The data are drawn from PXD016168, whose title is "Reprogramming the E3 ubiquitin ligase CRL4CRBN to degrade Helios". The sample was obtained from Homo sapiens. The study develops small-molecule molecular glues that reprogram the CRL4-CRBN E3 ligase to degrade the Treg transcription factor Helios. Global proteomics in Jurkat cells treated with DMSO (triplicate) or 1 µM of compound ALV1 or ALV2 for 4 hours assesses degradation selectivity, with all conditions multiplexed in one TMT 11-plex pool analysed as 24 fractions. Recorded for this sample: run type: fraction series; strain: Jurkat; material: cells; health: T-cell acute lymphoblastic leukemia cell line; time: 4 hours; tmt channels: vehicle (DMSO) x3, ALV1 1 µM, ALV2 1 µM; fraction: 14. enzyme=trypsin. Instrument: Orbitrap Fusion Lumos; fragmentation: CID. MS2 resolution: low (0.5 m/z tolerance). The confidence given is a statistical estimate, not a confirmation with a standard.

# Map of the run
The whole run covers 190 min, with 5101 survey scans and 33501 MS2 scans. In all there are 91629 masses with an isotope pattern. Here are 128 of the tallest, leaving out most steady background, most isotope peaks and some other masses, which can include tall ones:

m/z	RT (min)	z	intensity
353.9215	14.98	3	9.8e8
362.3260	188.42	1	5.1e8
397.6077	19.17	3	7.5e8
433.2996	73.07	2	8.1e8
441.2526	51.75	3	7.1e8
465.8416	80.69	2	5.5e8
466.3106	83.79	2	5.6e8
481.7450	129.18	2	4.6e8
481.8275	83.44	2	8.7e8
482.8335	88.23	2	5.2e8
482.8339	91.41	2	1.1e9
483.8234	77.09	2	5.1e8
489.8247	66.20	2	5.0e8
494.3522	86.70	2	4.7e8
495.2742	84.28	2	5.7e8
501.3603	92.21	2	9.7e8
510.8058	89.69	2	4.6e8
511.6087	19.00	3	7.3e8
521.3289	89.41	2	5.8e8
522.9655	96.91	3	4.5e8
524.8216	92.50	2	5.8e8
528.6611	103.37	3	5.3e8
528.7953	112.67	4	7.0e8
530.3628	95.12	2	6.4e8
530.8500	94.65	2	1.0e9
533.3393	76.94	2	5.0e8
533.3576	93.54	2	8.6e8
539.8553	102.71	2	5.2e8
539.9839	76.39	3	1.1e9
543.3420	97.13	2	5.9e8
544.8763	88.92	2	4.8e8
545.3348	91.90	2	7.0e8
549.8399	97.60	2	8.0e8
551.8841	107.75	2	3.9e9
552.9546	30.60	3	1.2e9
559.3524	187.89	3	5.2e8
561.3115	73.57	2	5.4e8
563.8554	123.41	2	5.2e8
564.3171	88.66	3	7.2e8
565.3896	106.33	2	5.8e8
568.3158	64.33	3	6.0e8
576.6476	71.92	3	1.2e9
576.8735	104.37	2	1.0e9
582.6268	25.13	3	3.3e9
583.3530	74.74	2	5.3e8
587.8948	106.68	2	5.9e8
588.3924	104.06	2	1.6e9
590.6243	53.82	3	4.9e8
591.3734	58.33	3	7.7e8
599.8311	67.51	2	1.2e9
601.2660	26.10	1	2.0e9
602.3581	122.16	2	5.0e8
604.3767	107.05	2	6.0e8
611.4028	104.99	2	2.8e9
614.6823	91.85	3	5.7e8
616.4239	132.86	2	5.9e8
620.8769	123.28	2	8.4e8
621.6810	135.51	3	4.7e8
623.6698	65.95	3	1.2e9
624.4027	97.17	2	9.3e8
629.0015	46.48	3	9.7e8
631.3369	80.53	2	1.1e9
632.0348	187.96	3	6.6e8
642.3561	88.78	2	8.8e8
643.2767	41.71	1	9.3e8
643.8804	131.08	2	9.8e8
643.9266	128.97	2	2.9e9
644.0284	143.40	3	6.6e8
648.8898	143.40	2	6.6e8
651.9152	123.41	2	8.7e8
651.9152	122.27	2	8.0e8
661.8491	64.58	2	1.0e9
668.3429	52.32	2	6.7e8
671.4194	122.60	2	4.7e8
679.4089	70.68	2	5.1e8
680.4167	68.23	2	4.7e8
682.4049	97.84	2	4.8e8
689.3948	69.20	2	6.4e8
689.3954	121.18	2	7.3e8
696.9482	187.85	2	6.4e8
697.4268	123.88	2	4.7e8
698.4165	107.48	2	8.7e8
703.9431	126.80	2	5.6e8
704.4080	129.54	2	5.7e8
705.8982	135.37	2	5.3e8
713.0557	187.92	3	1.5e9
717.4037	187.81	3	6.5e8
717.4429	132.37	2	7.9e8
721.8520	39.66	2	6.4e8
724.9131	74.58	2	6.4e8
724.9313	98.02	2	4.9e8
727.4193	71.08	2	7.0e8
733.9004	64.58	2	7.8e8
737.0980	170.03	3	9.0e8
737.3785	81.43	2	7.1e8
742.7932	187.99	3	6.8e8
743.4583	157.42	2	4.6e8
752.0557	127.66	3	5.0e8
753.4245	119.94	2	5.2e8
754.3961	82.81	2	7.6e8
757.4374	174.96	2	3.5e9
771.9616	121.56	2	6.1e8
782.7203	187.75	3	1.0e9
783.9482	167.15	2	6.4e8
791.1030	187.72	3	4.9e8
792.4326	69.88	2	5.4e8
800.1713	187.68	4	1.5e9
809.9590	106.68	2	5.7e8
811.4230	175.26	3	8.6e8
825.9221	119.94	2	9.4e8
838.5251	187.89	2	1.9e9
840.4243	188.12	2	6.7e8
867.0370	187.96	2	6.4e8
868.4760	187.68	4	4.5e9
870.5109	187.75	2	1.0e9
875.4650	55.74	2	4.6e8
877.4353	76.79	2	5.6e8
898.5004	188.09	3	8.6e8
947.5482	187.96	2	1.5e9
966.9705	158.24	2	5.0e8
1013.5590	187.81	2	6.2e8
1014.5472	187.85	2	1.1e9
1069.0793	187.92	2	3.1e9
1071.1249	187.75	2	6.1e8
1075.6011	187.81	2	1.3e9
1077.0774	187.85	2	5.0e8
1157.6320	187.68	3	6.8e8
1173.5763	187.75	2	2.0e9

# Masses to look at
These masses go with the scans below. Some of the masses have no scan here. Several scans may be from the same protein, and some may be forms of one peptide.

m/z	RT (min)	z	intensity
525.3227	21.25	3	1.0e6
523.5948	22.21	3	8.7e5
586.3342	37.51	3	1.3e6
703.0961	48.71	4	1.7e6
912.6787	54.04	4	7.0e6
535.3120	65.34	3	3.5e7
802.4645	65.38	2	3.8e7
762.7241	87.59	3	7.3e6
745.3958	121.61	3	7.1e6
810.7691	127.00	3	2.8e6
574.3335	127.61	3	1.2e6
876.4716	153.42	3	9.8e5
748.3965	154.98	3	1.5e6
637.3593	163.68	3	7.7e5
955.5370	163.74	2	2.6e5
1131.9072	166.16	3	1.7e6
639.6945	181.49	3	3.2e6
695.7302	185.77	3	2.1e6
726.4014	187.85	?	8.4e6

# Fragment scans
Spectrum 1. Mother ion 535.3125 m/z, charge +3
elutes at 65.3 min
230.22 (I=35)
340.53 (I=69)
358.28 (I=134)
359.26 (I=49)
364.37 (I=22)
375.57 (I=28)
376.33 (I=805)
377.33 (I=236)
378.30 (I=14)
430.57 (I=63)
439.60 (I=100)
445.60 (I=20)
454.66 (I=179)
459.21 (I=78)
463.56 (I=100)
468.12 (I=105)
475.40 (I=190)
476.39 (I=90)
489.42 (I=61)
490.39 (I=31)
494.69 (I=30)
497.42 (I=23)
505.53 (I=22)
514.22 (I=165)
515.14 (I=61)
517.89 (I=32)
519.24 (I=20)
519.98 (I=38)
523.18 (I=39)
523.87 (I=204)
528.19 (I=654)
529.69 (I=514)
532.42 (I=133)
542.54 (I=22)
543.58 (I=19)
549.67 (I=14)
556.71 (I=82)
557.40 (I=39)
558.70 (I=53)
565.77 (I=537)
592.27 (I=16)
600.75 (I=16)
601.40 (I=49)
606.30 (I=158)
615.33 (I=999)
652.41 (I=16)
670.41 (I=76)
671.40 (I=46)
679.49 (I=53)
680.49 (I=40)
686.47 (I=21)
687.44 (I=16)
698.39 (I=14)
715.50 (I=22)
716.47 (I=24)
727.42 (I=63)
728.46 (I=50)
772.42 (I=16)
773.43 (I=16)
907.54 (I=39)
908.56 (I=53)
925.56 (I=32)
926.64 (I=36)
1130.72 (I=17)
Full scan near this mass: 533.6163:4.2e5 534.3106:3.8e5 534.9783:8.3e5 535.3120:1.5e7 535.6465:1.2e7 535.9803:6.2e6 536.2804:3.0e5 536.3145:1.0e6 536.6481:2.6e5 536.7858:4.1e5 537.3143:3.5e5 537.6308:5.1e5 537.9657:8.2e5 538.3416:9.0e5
Ranked matches: {"(tmt)-QPSQGPTFGVK(tmt)": "firm, 99%"}
Protein: Monofunctional C1-tetrahydrofolate synthase, mitochondrial (MTHFD1L, Q6UB35)
Ion assignments: 376.33 y1 | 475.40 y2 | 532.42 y3 | 679.49 y4 | 439.60 y6++ | 468.12 y7++ | 358.28 b1 | 670.41 b4 | 727.42 b5 | 364.37 b5++ | 925.56 b7 | 463.56 b7++ | 565.77 b9++ | 907.54 b7-H2O | 908.56 b7-NH3 | 528.19 b8-H2O++ | 606.30 b10-H2O++ or b10-NH3++ | 529.69 p-H2O+++ | 377.33 y1 13C

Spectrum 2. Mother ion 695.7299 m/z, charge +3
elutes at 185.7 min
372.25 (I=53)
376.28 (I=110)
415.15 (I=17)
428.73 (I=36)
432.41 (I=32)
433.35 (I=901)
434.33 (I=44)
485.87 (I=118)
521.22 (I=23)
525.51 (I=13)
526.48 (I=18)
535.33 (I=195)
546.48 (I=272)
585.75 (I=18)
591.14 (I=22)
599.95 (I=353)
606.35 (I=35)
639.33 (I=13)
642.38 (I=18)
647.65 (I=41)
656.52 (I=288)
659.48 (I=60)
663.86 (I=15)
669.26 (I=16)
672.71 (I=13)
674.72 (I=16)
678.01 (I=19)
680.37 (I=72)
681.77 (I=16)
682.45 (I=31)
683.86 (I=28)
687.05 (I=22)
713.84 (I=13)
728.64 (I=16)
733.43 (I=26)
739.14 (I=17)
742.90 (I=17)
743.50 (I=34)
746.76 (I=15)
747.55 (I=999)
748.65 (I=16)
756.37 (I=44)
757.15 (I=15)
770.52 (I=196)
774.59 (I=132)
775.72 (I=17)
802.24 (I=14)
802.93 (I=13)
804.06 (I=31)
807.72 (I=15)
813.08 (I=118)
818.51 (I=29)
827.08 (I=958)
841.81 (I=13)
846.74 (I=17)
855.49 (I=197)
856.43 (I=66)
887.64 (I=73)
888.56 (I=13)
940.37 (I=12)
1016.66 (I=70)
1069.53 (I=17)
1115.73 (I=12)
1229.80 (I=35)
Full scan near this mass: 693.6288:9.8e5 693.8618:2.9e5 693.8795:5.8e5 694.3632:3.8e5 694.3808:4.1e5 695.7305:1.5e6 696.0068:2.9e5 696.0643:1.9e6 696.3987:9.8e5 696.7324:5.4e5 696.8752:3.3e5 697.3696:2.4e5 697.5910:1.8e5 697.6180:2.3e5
Ranked matches: {"(tmt)-DFNHINVELS(fo)LLGK(tmt)": "good, 90%"}
Protein: Large ribosomal subunit protein uL6 (RPL9, P32969)
Ion assignments: 376.28 y1 | 433.35 y2 | 546.48 y3 | 659.48 y4 | 774.59 y5 | 887.64 y6 | 1016.66 y7 | 1115.73 y8 | 1229.80 y9 | 606.35 b3 | 743.50 b4 | 372.25 b4++ | 428.73 b5++ | 485.87 b6++ | 535.33 b7++ | 599.95 b8++ | 656.52 b9++ | 770.52 b11++ | 827.08 b12++ | 855.49 b13++ | 434.33 y2 13C | 775.72 y5 13C | 888.56 y6 13C

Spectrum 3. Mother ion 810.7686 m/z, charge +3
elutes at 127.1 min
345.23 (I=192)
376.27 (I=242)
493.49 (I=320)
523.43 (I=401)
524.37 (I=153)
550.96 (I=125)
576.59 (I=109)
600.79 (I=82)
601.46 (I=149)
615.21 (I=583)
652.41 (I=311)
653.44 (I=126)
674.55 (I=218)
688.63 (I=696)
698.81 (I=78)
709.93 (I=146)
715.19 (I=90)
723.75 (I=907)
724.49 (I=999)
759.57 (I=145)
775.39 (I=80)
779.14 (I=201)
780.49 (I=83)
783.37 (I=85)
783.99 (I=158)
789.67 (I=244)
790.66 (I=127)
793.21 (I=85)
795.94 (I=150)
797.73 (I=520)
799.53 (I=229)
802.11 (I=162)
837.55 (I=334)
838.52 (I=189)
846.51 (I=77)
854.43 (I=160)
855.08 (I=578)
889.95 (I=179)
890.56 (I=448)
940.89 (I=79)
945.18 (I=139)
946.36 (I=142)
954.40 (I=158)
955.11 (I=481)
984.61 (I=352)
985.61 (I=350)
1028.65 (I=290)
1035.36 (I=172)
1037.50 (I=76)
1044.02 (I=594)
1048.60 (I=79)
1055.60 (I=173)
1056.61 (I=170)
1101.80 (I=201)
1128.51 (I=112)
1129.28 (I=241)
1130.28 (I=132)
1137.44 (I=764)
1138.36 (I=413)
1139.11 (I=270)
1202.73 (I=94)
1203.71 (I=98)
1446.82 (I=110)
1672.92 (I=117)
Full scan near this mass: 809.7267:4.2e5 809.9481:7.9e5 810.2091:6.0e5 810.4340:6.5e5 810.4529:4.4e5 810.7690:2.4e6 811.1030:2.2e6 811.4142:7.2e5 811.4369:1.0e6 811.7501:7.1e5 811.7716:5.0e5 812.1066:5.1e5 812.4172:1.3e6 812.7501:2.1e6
Ranked matches: {"(tmt)-DGK(tmt)PENEFAFNAEFK(tmt)": "firm, 99%"}
Protein: Inorganic pyrophosphatase (PPA1, Q15181)
Ion assignments: 376.27 y1 | 523.43 y2 | 652.41 y3 | 837.55 y5 | 984.61 y6 | 1055.60 y7 | 1202.73 y8 | 1044.02 y14++ | 345.23 b1 | 759.57 b3 | 493.49 b5++ | 615.21 b7++ | 688.63 b8++ | 1446.82 b9 | 797.73 b10++ | 854.43 b11++ | 889.95 b12++ | 954.40 b13++ | 1037.50 y7-H2O | 779.14 y11-H2O++ | 715.19 b9-H2O++ or y10-NH3++ | 723.75 y10++ or b9++ | 524.37 y2 13C | 653.44 y3 13C | 838.52 y5 13C

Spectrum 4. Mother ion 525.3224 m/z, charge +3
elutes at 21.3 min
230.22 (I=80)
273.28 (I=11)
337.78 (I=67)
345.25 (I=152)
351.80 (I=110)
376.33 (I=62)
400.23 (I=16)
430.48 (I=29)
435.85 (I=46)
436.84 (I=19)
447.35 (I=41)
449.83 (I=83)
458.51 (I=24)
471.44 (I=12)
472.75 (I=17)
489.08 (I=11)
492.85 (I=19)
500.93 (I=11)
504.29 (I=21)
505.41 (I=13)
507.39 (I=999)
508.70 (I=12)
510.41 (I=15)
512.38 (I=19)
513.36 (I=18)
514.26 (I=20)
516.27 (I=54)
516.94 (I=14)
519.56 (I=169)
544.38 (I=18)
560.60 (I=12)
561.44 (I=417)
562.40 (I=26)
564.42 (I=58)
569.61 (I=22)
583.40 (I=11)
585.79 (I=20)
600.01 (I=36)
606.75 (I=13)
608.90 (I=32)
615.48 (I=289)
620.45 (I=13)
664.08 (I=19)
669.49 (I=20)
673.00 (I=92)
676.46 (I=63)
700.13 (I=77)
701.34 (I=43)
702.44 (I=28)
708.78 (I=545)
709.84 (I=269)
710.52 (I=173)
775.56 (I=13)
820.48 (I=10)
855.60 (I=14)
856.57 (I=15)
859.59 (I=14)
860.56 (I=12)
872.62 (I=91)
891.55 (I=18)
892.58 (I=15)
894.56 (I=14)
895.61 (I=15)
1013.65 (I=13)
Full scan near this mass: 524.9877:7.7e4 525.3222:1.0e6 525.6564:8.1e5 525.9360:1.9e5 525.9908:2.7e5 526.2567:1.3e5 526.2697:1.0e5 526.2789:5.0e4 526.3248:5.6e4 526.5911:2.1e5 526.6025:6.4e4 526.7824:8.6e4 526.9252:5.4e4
Ranked matches: {"(tmt)-DK(tmt)PVDNAK(tmt)": "firm, 99%"}
Protein: Breast cancer type 1 susceptibility protein (BRCA1, P38398)
Ion assignments: 376.33 y1 | 447.35 y2 | 561.44 y3 | 676.46 y4 | 872.62 y6 | 615.48 y7++ | 345.25 b1 | 351.80 b2++ | 449.83 b4++ | 507.39 b5++ | 564.42 b6++ | 600.01 b7++ | 519.56 p-H2O+++ | 562.40 y3 13C

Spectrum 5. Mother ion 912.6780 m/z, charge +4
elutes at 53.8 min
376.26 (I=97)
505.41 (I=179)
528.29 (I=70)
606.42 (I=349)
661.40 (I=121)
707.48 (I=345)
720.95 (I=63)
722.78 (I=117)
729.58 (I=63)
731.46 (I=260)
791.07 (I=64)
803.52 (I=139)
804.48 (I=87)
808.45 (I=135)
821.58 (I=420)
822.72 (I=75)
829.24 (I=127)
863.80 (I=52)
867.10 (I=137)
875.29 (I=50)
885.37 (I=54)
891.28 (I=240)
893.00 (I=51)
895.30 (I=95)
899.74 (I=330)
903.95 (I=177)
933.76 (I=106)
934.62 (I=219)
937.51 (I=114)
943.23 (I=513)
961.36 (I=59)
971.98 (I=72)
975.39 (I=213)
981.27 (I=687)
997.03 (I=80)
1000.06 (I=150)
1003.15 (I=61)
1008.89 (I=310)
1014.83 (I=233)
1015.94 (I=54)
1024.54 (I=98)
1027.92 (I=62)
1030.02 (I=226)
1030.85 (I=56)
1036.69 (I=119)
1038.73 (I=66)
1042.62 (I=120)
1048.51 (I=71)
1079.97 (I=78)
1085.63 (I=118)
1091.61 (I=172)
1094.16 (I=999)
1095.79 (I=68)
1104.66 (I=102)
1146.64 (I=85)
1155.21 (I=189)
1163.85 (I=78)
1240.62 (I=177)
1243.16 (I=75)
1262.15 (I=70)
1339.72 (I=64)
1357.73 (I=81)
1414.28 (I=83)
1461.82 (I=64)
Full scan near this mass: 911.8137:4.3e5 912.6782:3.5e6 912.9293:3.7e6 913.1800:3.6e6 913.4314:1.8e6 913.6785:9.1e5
Ranked matches: {"(tmt)-AAC(cam)EFSETDVTNTEHHQPSNNDLNTTEK(tmt)": "firm, 99%"}
Protein: Breast cancer type 1 susceptibility protein (BRCA1, P38398)
Ion assignments: 376.26 y1 | 505.41 y2 | 606.42 y3 | 707.48 y4 | 821.58 y5 | 934.62 y6 | 1461.82 y11 | 731.46 y11++ | 997.03 y15++ | 1104.66 y17++ | 1155.21 y18++ | 1262.15 y20++ | 661.40 b4 | 808.45 b5 | 1024.54 b7 | 1240.62 b9 | 1339.72 b10 | 720.95 b11++ | 893.00 b14++ | 961.36 b15++ | 1030.02 b16++ | 1094.16 b17++ | 1243.16 b20++ | 829.24 b20+++ | 867.10 b21+++ | 1357.73 b22++ | 1414.28 b23++ | 943.23 b23+++ | 981.27 b24+++ | 1014.83 b25+++ | 1091.61 b27+++ | 1038.73 y16-H2O++ | 803.52 y5-H2O or y19+++ | 822.72 y5 13C

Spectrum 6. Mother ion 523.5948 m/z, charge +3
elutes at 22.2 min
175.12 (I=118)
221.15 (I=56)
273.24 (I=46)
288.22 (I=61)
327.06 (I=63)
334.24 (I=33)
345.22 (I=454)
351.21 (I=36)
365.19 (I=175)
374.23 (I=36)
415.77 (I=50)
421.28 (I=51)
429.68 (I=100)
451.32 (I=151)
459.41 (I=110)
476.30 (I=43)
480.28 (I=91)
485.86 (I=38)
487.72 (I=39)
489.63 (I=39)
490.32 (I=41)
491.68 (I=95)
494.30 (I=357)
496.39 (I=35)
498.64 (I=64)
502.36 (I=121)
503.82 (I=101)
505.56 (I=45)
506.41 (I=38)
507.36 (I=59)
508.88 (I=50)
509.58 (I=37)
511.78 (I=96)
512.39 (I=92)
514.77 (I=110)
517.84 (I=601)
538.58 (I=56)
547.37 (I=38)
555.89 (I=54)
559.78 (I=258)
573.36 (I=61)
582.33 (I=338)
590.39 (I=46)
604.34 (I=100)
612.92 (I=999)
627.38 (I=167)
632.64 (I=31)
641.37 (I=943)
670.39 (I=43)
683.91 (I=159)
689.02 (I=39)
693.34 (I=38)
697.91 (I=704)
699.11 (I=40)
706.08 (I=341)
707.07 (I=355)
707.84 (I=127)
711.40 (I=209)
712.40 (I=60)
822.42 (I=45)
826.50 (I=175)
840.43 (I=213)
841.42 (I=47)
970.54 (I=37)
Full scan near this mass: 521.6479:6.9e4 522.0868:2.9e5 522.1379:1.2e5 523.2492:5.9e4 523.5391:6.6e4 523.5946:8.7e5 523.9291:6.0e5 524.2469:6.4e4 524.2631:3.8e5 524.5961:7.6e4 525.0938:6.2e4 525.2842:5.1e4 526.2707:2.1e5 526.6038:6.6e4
Ranked matches: {"(tmt)-DNNREEMYIR": "firm, 99%"}
Protein: Dedicator of cytokinesis protein 2 (DOCK2, Q92608)
Ion assignments: 175.12 y1 | 288.22 y2 | 451.32 y3 | 582.33 y4 | 711.40 y5 | 840.43 y6 | 555.89 y8++ | 612.92 y9++ | 345.22 b1 | 459.41 b2 | 573.36 b3 | 429.68 b5++ | 494.30 b6++ | 559.78 b7++ | 641.37 b8++ | 697.91 b9++ | 693.34 y5-H2O | 822.42 y6-H2O | 365.19 b4++ or y8-H2O+++ | 517.84 p-H2O+++

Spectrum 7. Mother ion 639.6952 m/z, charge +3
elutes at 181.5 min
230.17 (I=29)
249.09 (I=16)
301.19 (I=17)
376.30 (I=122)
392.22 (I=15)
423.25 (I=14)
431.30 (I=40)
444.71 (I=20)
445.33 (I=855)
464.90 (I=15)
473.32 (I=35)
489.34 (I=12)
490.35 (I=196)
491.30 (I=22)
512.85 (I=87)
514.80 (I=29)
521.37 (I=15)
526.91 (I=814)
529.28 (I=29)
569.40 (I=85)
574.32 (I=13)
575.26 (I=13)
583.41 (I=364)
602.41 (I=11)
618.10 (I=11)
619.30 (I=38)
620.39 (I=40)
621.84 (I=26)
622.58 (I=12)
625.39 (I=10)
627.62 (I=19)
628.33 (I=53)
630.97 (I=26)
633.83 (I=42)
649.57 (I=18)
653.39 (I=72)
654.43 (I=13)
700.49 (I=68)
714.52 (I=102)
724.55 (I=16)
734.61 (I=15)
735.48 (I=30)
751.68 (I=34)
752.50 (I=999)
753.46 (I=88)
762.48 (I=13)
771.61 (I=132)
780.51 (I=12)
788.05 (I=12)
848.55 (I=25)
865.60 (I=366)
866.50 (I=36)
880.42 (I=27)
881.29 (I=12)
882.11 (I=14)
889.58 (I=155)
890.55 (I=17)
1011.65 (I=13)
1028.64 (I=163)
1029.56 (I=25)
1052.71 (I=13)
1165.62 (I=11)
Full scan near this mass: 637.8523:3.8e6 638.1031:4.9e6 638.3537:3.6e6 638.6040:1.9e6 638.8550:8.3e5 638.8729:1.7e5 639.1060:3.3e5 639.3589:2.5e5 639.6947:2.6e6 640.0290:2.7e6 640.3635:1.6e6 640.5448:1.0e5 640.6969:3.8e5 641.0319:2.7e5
Ranked matches: {"(tmt)-LFYVHYIDFNK(tmt)": "firm, 99%"}
Protein: Histone acetyltransferase KAT5 (KAT5, Q92993)
Ion assignments: 376.30 y1 | 865.60 y5 | 1028.64 y6 | 514.80 y6++ | 653.39 b3 | 889.58 b5 | 445.33 b5++ | 526.91 b6++ | 771.61 b10++ | 620.39 y3-NH3 | 848.55 y5-NH3 | 490.35 y2 or b2 | 583.41 y7++ or b7++ | 714.52 y9++ or b9++ | 752.50 y4 or b4 | 633.83 p-H2O+++ | 654.43 b3 13C | 866.50 y5 13C | 890.55 b5 13C | 1029.56 y6 13C

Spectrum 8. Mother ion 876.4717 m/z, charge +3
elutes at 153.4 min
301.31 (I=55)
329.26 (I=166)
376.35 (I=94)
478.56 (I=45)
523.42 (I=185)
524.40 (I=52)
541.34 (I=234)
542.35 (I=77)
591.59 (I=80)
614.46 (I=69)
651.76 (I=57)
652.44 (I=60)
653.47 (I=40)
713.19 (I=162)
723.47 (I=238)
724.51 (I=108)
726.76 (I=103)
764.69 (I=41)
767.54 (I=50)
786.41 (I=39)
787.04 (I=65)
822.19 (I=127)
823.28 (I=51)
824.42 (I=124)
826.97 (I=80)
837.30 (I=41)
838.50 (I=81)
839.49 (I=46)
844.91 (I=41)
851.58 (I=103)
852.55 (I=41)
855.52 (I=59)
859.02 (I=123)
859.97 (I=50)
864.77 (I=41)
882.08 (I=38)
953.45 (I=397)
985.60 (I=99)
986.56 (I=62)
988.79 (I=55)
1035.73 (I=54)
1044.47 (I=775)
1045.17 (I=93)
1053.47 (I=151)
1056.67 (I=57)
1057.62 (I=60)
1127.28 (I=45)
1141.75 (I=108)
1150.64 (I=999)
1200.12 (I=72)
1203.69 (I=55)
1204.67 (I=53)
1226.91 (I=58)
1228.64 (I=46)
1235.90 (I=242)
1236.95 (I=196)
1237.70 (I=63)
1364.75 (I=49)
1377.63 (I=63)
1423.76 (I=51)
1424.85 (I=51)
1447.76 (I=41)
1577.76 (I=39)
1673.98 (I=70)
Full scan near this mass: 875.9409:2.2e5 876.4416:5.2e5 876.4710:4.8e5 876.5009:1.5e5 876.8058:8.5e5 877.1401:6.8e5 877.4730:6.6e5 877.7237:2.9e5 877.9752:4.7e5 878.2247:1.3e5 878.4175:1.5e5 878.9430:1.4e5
Compared with scan 3, this peptide measures about 197.11 Da heavier. Shared peaks include scan 3's y1, y2, y3 and y14++. Moved by the same mass, divided by the ion's charge: that scan's b5++ to 591.59 (b7++ here), b11++ to 953.45 (b13++ here), b12++ to 988.79 (b14++ here).
Ranked matches: {"(tmt)-VPDGK(tmt)PENEFAFN(deam)AEFK(tmt)": "firm, 98%"}
Protein: Inorganic pyrophosphatase (PPA1, Q15181)
Ion assignments: 376.35 y1 | 523.42 y2 | 652.44 y3 | 723.47 y4 | 838.50 y5 | 985.60 y6 | 1056.67 y7 | 1203.69 y8 | 1044.47 y14++ | 329.26 b1 | 541.34 b3 | 478.56 b5++ | 591.59 b7++ | 1424.85 b9 | 713.19 b9++ | 786.41 b10++ | 822.19 b11++ | 953.45 b13++ | 988.79 b14++ | 1053.47 b15++ | 301.31 a1 | 524.40 y2 13C | 542.35 b3 13C | 724.51 y4 13C | 839.49 y5 13C | 986.56 y6 13C | 1204.67 y8 13C

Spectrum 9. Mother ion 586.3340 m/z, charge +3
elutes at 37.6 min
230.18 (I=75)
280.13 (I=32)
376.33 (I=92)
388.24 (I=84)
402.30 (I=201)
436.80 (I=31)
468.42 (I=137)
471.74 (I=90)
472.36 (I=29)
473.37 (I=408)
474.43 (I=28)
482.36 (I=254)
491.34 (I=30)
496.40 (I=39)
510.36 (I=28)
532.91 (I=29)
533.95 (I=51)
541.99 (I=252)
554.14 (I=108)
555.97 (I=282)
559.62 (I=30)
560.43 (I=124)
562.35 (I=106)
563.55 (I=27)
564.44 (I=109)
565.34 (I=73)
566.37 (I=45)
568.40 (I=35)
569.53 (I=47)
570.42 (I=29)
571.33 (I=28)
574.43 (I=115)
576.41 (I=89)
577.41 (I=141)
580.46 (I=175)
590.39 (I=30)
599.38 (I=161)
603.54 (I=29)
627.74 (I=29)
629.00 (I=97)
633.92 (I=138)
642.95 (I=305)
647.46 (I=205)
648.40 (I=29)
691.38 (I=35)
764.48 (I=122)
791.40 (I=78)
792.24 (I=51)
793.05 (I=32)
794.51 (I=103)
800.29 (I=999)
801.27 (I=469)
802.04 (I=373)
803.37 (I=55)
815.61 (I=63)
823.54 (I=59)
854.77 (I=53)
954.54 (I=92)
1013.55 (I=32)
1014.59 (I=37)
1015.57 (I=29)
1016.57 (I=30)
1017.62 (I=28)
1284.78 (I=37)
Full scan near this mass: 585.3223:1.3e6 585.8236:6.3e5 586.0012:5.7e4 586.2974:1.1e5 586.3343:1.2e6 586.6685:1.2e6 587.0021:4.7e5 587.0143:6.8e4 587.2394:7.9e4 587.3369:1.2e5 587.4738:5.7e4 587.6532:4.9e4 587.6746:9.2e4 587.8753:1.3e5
Ranked matches: {"(tmt)-K(tmt)SEC(cam)FSSPK(tmt)": "firm, 99%"}
Protein: ORC ubiquitin ligase 1 (OBI1, Q5W0B1)
Ion assignments: 376.33 y1 | 473.37 y2 | 560.43 y3 | 647.46 y4 | 794.51 y5 | 954.54 y6 | 402.30 b3++ | 482.36 b4++ | 555.97 b5++ | 599.38 b6++ | 1284.78 b7 | 642.95 b7++ | 691.38 b8++ | 590.39 b6-H2O++ | 633.92 b7-H2O++ | 580.46 p-H2O+++ | 474.43 y2 13C | 648.40 y4 13C

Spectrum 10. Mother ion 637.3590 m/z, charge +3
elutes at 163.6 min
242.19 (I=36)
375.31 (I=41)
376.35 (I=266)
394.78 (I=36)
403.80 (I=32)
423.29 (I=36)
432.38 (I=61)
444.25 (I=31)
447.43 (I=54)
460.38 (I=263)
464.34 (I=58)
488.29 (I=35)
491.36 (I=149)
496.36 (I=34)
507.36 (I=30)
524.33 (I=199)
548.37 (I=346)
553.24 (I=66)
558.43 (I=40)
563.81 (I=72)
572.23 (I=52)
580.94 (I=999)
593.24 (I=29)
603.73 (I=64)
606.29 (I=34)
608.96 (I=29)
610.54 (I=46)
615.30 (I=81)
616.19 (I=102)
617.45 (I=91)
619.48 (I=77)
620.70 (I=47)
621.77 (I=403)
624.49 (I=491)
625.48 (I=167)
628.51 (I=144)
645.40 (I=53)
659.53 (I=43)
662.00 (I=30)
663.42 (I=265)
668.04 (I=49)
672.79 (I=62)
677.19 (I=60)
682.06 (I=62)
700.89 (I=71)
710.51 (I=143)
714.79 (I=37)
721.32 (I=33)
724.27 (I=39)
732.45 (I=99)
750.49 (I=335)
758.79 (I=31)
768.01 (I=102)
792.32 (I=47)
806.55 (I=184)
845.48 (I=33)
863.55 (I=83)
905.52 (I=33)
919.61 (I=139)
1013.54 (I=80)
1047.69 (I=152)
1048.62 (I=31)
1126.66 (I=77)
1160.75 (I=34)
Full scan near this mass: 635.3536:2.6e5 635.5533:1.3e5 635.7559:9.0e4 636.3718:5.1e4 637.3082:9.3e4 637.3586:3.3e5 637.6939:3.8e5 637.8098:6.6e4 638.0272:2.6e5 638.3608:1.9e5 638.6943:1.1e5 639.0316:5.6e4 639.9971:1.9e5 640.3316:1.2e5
Ranked matches: {"(tmt)-LSQTFLQLSDGDK(tmt)": "firm, 99%"}
Protein: Dedicator of cytokinesis protein 2 (DOCK2, Q92608)
Ion assignments: 376.35 y1 | 491.36 y2 | 548.37 y3 | 663.42 y4 | 750.49 y5 | 863.55 y6 | 432.38 y6++ | 496.36 y7++ | 558.43 b3 | 659.53 b4 | 806.55 b5 | 919.61 b6 | 460.38 b6++ | 1047.69 b7 | 524.33 b7++ | 1160.75 b8 | 580.94 b8++ | 624.49 b9++ | 682.06 b10++ | 710.51 b11++ | 768.01 b12++ | 645.40 y4-H2O | 617.45 y9-H2O++ | 1048.62 b7 13C

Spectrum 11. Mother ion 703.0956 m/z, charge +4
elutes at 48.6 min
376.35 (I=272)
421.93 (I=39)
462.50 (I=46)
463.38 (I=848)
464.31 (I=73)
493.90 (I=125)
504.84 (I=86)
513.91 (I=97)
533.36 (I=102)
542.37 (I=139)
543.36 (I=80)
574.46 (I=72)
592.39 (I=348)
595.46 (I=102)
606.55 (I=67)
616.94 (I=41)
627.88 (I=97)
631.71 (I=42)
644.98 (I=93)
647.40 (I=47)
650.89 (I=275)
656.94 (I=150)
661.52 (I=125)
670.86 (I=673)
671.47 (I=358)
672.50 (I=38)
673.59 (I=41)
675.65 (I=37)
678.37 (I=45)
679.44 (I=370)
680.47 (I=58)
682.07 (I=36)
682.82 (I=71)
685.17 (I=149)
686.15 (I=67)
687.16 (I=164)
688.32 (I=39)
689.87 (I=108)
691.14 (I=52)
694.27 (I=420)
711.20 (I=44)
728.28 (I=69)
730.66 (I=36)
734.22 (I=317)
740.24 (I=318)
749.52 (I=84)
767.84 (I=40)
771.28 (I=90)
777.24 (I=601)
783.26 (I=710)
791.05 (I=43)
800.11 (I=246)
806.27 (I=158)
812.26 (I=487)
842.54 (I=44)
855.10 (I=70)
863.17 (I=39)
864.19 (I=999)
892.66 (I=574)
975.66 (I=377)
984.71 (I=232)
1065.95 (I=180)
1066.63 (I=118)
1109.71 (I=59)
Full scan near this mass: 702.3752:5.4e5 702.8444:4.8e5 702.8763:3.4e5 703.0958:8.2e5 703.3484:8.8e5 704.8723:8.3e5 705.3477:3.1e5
Ranked matches: {"(tmt)-HGESGSMAVFHQTQGPSYSESK(tmt)": "firm, 99%"}
Protein: Poliovirus receptor (PVR, P15151)
Ion assignments: 376.35 y1 | 463.38 y2 | 592.39 y3 | 679.44 y4 | 842.54 y5 | 421.93 y5++ | 513.91 y7++ | 542.37 y8++ | 606.55 y9++ | 863.17 y13++ | 493.90 b8++ | 616.94 b10++ | 749.52 b12++ | 800.11 b13++ | 864.19 b14++ | 892.66 b15++ | 595.46 b15+++ | 627.88 b16+++ | 984.71 b17++ | 1065.95 b18++ | 1109.71 b19++ | 740.24 b19+++ | 783.26 b20+++ | 812.26 b21+++ | 574.46 y3-H2O | 661.52 y4-H2O | 975.66 b17-H2O++ | 656.94 y10++ or b17+++ | 464.31 y2 13C | 680.47 y4 13C

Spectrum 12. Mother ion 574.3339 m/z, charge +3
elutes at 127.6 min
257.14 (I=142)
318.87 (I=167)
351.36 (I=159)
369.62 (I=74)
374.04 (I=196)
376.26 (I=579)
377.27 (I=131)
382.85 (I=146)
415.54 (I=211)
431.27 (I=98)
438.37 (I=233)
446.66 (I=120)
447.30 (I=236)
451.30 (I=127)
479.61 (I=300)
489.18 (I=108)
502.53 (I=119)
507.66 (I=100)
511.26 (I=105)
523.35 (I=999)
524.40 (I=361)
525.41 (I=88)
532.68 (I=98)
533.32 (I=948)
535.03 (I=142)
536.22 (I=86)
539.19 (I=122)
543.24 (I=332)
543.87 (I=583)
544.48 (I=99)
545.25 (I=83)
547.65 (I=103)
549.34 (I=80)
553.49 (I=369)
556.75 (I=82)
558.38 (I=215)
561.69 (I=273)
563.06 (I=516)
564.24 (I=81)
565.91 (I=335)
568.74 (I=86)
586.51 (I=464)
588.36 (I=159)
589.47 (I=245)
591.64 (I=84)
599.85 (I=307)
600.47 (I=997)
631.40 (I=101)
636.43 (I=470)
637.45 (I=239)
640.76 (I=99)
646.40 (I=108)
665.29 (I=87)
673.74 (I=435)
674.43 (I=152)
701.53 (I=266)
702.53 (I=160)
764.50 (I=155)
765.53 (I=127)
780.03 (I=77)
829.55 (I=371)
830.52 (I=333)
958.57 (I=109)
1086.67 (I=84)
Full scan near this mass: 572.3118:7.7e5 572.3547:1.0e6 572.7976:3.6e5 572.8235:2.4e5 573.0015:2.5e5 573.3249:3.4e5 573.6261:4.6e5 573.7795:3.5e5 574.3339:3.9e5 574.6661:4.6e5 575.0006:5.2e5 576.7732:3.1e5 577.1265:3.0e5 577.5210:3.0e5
Ranked matches: {"(tmt)-LMNIQQQLM(ox)K(tmt)": "firm, 99%"}
Protein: A-kinase anchor protein 13 (AKAP13, Q12802)
Ion assignments: 376.26 y1 | 523.35 y2 | 636.43 y3 | 318.87 y3++ | 764.50 y4 | 382.85 y4++ | 446.66 y5++ | 588.36 b3 | 701.53 b4 | 829.55 b5 | 415.54 b5++ | 479.61 b6++ | 543.24 b7++ | 599.85 b8++ | 673.74 b9++ | 377.27 y1 13C | 524.40 y2 13C | 637.45 y3 13C | 702.53 b4 13C

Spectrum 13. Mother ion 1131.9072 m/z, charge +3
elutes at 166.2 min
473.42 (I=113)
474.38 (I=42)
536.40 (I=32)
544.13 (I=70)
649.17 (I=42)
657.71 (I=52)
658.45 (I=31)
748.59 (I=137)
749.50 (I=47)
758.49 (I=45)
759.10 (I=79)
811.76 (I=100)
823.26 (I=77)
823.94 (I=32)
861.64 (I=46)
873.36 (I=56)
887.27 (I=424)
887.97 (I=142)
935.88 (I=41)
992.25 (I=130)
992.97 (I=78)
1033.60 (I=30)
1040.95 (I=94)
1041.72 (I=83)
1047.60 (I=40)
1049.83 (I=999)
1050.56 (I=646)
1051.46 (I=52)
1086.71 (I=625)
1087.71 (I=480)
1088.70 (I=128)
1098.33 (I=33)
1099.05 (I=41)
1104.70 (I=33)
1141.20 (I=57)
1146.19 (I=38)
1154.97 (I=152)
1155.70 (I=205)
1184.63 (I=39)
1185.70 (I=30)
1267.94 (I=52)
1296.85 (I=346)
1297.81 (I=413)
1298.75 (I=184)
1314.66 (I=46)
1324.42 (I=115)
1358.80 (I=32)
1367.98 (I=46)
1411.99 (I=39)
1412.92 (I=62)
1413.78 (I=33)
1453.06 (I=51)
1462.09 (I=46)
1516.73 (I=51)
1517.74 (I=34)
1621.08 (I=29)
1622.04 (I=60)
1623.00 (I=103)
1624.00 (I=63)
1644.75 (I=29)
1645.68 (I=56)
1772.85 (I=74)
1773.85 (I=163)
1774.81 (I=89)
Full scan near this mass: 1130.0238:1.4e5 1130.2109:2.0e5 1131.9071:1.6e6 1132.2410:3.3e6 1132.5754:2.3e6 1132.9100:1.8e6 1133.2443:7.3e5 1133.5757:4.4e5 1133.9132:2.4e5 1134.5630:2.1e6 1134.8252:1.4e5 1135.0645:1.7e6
Ranked matches: {"(tmt)-WLETC(cam)QHESDEQPLDPIPQISSTPK(tmt)": "firm, 99%"}
Protein: Sperm-associated antigen 5 (SPAG5, Q96R06)
Ion assignments: 473.42 y2 | 748.59 y5 | 861.64 y6 | 1086.71 y8 | 1296.85 y10 | 1411.99 y11 | 1622.04 y13 | 811.76 y13++ | 658.45 b3 | 1047.60 b6 | 1184.63 b7 | 758.49 b10++ | 1644.75 b11 | 1772.85 b12 | 887.27 b12++ | 992.25 b14++ | 1049.83 b15++ | 1154.97 b17++ | 1314.66 b20-H2O++ | 474.38 y2 13C | 749.50 y5 13C | 1087.71 y8 13C | 1185.70 b7 13C

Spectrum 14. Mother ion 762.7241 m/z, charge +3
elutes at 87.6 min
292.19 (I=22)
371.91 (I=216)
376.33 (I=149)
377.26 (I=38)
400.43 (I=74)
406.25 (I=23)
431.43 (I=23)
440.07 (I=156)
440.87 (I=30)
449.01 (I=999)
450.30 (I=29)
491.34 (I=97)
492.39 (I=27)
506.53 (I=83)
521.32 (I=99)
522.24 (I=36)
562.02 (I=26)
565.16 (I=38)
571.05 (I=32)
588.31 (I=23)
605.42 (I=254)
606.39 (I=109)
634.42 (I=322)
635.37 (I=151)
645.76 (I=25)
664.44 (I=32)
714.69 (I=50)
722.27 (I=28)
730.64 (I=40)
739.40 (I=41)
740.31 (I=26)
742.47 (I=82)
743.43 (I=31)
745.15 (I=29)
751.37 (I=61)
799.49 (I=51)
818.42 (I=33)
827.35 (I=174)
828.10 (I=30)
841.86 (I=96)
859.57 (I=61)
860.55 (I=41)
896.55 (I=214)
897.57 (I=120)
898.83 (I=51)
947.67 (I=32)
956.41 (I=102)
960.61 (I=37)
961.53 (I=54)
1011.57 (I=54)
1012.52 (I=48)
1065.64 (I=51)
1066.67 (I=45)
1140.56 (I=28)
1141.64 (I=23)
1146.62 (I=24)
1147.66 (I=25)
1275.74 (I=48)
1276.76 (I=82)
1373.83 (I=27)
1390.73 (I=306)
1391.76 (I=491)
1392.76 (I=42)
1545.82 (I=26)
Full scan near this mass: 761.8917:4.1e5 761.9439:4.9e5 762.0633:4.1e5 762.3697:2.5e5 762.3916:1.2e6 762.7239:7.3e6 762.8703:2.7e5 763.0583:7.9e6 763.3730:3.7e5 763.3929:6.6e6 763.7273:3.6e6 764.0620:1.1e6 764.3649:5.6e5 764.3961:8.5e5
Ranked matches: {"(tmt)-YGAIPQTWEDPGHNDK(tmt)": "firm, 99%"}
Protein: Inorganic pyrophosphatase (PPA1, Q15181)
Ion assignments: 376.33 y1 | 491.34 y2 | 605.42 y3 | 742.47 y4 | 371.91 y4++ | 799.49 y5 | 400.43 y5++ | 896.55 y6 | 449.01 y6++ | 1011.57 y7 | 506.53 y7++ | 1140.56 y8 | 571.05 y8++ | 827.35 y12++ | 450.30 b2 | 521.32 b3 | 634.42 b4 | 859.57 b6 | 960.61 b7 | 1146.62 b8 | 1275.74 b9 | 1390.73 b10 | 841.86 b13++ | 956.41 b15++ | 377.26 y1 13C | 492.39 y2 13C | 522.24 b3 13C | 606.39 y3 13C | 635.37 b4 13C | 743.43 y4 13C | 860.55 b6 13C | 897.57 y6 13C | 1141.64 y8 13C

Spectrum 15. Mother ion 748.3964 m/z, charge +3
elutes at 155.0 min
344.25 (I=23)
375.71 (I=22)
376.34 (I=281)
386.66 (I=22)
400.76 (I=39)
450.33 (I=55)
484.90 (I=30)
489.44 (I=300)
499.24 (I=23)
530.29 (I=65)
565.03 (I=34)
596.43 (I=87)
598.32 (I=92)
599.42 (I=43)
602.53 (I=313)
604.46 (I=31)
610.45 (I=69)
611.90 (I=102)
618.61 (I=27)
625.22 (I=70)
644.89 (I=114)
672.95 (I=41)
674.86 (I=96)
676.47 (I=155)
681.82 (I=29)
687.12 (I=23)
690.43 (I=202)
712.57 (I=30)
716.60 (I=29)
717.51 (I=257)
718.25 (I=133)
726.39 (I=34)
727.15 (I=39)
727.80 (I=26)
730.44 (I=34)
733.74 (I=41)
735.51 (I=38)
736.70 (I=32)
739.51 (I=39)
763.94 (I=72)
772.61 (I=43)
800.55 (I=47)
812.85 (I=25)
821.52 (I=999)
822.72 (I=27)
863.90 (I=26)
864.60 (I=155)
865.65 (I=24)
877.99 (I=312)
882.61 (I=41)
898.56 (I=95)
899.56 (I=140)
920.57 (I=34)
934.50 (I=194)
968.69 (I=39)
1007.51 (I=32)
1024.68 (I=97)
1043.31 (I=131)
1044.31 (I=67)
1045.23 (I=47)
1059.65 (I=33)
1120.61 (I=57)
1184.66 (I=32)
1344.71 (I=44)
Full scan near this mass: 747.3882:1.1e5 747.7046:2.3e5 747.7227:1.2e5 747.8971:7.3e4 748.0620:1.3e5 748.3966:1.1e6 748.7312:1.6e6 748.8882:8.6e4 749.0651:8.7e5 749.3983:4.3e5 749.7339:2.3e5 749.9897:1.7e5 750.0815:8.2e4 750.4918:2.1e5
Ranked matches: {"(tmt)-RAETLVC(cam)C(cam)C(cam)FDLLK(tmt)": "firm, 99%"}
Protein: Sperm-associated antigen 5 (SPAG5, Q96R06)
Ion assignments: 376.34 y1 | 489.44 y2 | 602.53 y3 | 717.51 y4 | 864.60 y5 | 1024.68 y6 | 1184.66 y7 | 1344.71 y8 | 672.95 y8++ | 344.25 b4++ | 800.55 b5 | 400.76 b5++ | 899.56 b6 | 450.33 b6++ | 1059.65 b7 | 530.29 b7++ | 610.45 b8++ | 690.43 b9++ | 763.94 b10++ | 821.52 b11++ | 877.99 b12++ | 934.50 b13++ | 882.61 b6-NH3 | 865.65 y5 13C

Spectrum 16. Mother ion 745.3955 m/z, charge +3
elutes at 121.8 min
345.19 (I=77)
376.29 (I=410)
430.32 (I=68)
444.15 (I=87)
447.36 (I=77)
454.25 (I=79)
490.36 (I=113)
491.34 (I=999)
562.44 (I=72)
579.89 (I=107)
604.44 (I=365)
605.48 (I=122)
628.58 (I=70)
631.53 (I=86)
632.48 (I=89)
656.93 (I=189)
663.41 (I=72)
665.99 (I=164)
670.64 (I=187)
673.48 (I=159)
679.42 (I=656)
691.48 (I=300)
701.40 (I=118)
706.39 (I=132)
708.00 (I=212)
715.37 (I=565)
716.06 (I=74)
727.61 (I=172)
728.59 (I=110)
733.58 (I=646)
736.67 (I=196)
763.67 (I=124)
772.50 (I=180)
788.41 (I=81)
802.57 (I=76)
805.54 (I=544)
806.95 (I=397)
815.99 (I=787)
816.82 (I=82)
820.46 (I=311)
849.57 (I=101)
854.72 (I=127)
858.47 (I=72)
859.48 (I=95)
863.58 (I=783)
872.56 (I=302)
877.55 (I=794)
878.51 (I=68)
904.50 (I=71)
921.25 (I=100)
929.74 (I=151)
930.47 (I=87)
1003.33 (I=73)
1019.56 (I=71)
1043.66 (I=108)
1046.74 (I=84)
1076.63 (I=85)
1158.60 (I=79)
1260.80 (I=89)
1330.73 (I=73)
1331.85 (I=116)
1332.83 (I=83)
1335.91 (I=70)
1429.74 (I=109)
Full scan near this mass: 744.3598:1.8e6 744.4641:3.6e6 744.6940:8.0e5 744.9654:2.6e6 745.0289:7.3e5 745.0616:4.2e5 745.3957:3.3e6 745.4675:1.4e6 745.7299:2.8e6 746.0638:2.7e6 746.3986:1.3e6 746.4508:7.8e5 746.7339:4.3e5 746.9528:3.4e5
Ranked matches: {"(tmt)-FLDQSGPPSGDVNSLDK(tmt)": "firm, 99%"}
Protein: A-kinase anchor protein 13 (AKAP13, Q12802)
Ion assignments: 376.29 y1 | 491.34 y2 | 604.44 y3 | 691.48 y4 | 805.54 y5 | 904.50 y6 | 1019.56 y7 | 1076.63 y8 | 1260.80 y10 | 679.42 y11++ | 708.00 y12++ | 929.74 y16++ | 490.36 b2 | 733.58 b4 | 820.46 b5 | 877.55 b6 | 1158.60 b9 | 579.89 b9++ | 1330.73 b11 | 665.99 b11++ | 1429.74 b12 | 715.37 b12++ | 772.50 b13++ | 872.56 b15++ | 673.48 y4-H2O | 788.41 y5-NH3 | 670.64 y11-H2O++ | 802.57 b5-H2O | 859.48 b6-H2O | 656.93 b11-H2O++ | 706.39 b12-H2O++ | 763.67 b13-H2O++ | 863.58 b15-H2O++ | 878.51 b6 13C

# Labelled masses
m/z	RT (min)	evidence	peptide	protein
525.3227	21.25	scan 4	(tmt)-DK(tmt)PVDNAK(tmt)	BRCA1
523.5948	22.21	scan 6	(tmt)-DNNREEMYIR	DOCK2
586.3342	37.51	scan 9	(tmt)-K(tmt)SEC(cam)FSSPK(tmt)	OBI1
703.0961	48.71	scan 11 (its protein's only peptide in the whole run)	(tmt)-HGESGSMAVFHQTQGPSYSESK(tmt)	PVR (rests on one peptide)
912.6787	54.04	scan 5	(tmt)-AAC(cam)EFSETDVTNTEHHQPSNNDLNTTEK(tmt)	BRCA1
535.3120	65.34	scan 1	(tmt)-QPSQGPTFGVK(tmt)	MTHFD1L
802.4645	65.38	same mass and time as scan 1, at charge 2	(tmt)-QPSQGPTFGVK(tmt)	MTHFD1L
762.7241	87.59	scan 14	(tmt)-YGAIPQTWEDPGHNDK(tmt)	PPA1
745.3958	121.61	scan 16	(tmt)-FLDQSGPPSGDVNSLDK(tmt)	AKAP13
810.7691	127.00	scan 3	(tmt)-DGK(tmt)PENEFAFNAEFK(tmt)	PPA1
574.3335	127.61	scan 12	(tmt)-LMNIQQQLM(ox)K(tmt)	AKAP13
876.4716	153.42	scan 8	(tmt)-VPDGK(tmt)PENEFAFN(deam)AEFK(tmt)	PPA1
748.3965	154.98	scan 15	(tmt)-RAETLVC(cam)C(cam)C(cam)FDLLK(tmt)	SPAG5
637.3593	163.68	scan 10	(tmt)-LSQTFLQLSDGDK(tmt)	DOCK2
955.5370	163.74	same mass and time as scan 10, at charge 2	(tmt)-LSQTFLQLSDGDK(tmt)	DOCK2
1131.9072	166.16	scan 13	(tmt)-WLETC(cam)QHESDEQPLDPIPQISSTPK(tmt)	SPAG5
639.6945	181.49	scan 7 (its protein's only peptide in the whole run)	(tmt)-LFYVHYIDFNK(tmt)	KAT5 (rests on one peptide)
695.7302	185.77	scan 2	(tmt)-DFNHINVELS(fo)LLGK(tmt)	RPL9
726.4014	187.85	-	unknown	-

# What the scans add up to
- Scans 3, 8 and 14: 3 peptides of Inorganic pyrophosphatase (PPA1, Q15181). These scans cover residues 94-109 and 195-211 of its 289 residues.
- Scans 4 and 5: 2 peptides of Breast cancer type 1 susceptibility protein (BRCA1, P38398). These scans cover residues 224-251 and 936-943 of its 1863 residues.
- Scans 6 and 10: 2 peptides of Dedicator of cytokinesis protein 2 (DOCK2, Q92608). These scans cover residues 1213-1222 and 1783-1795 of its 1830 residues.
- Scans 12 and 16: 2 peptides of A-kinase anchor protein 13 (AKAP13, Q12802). These scans cover residues 118-134 and 279-288 of its 2813 residues.
- Scans 13 and 15: 2 peptides of Sperm-associated antigen 5 (SPAG5, Q96R06). These scans cover residues 89-113 and 538-551 of its 1193 residues.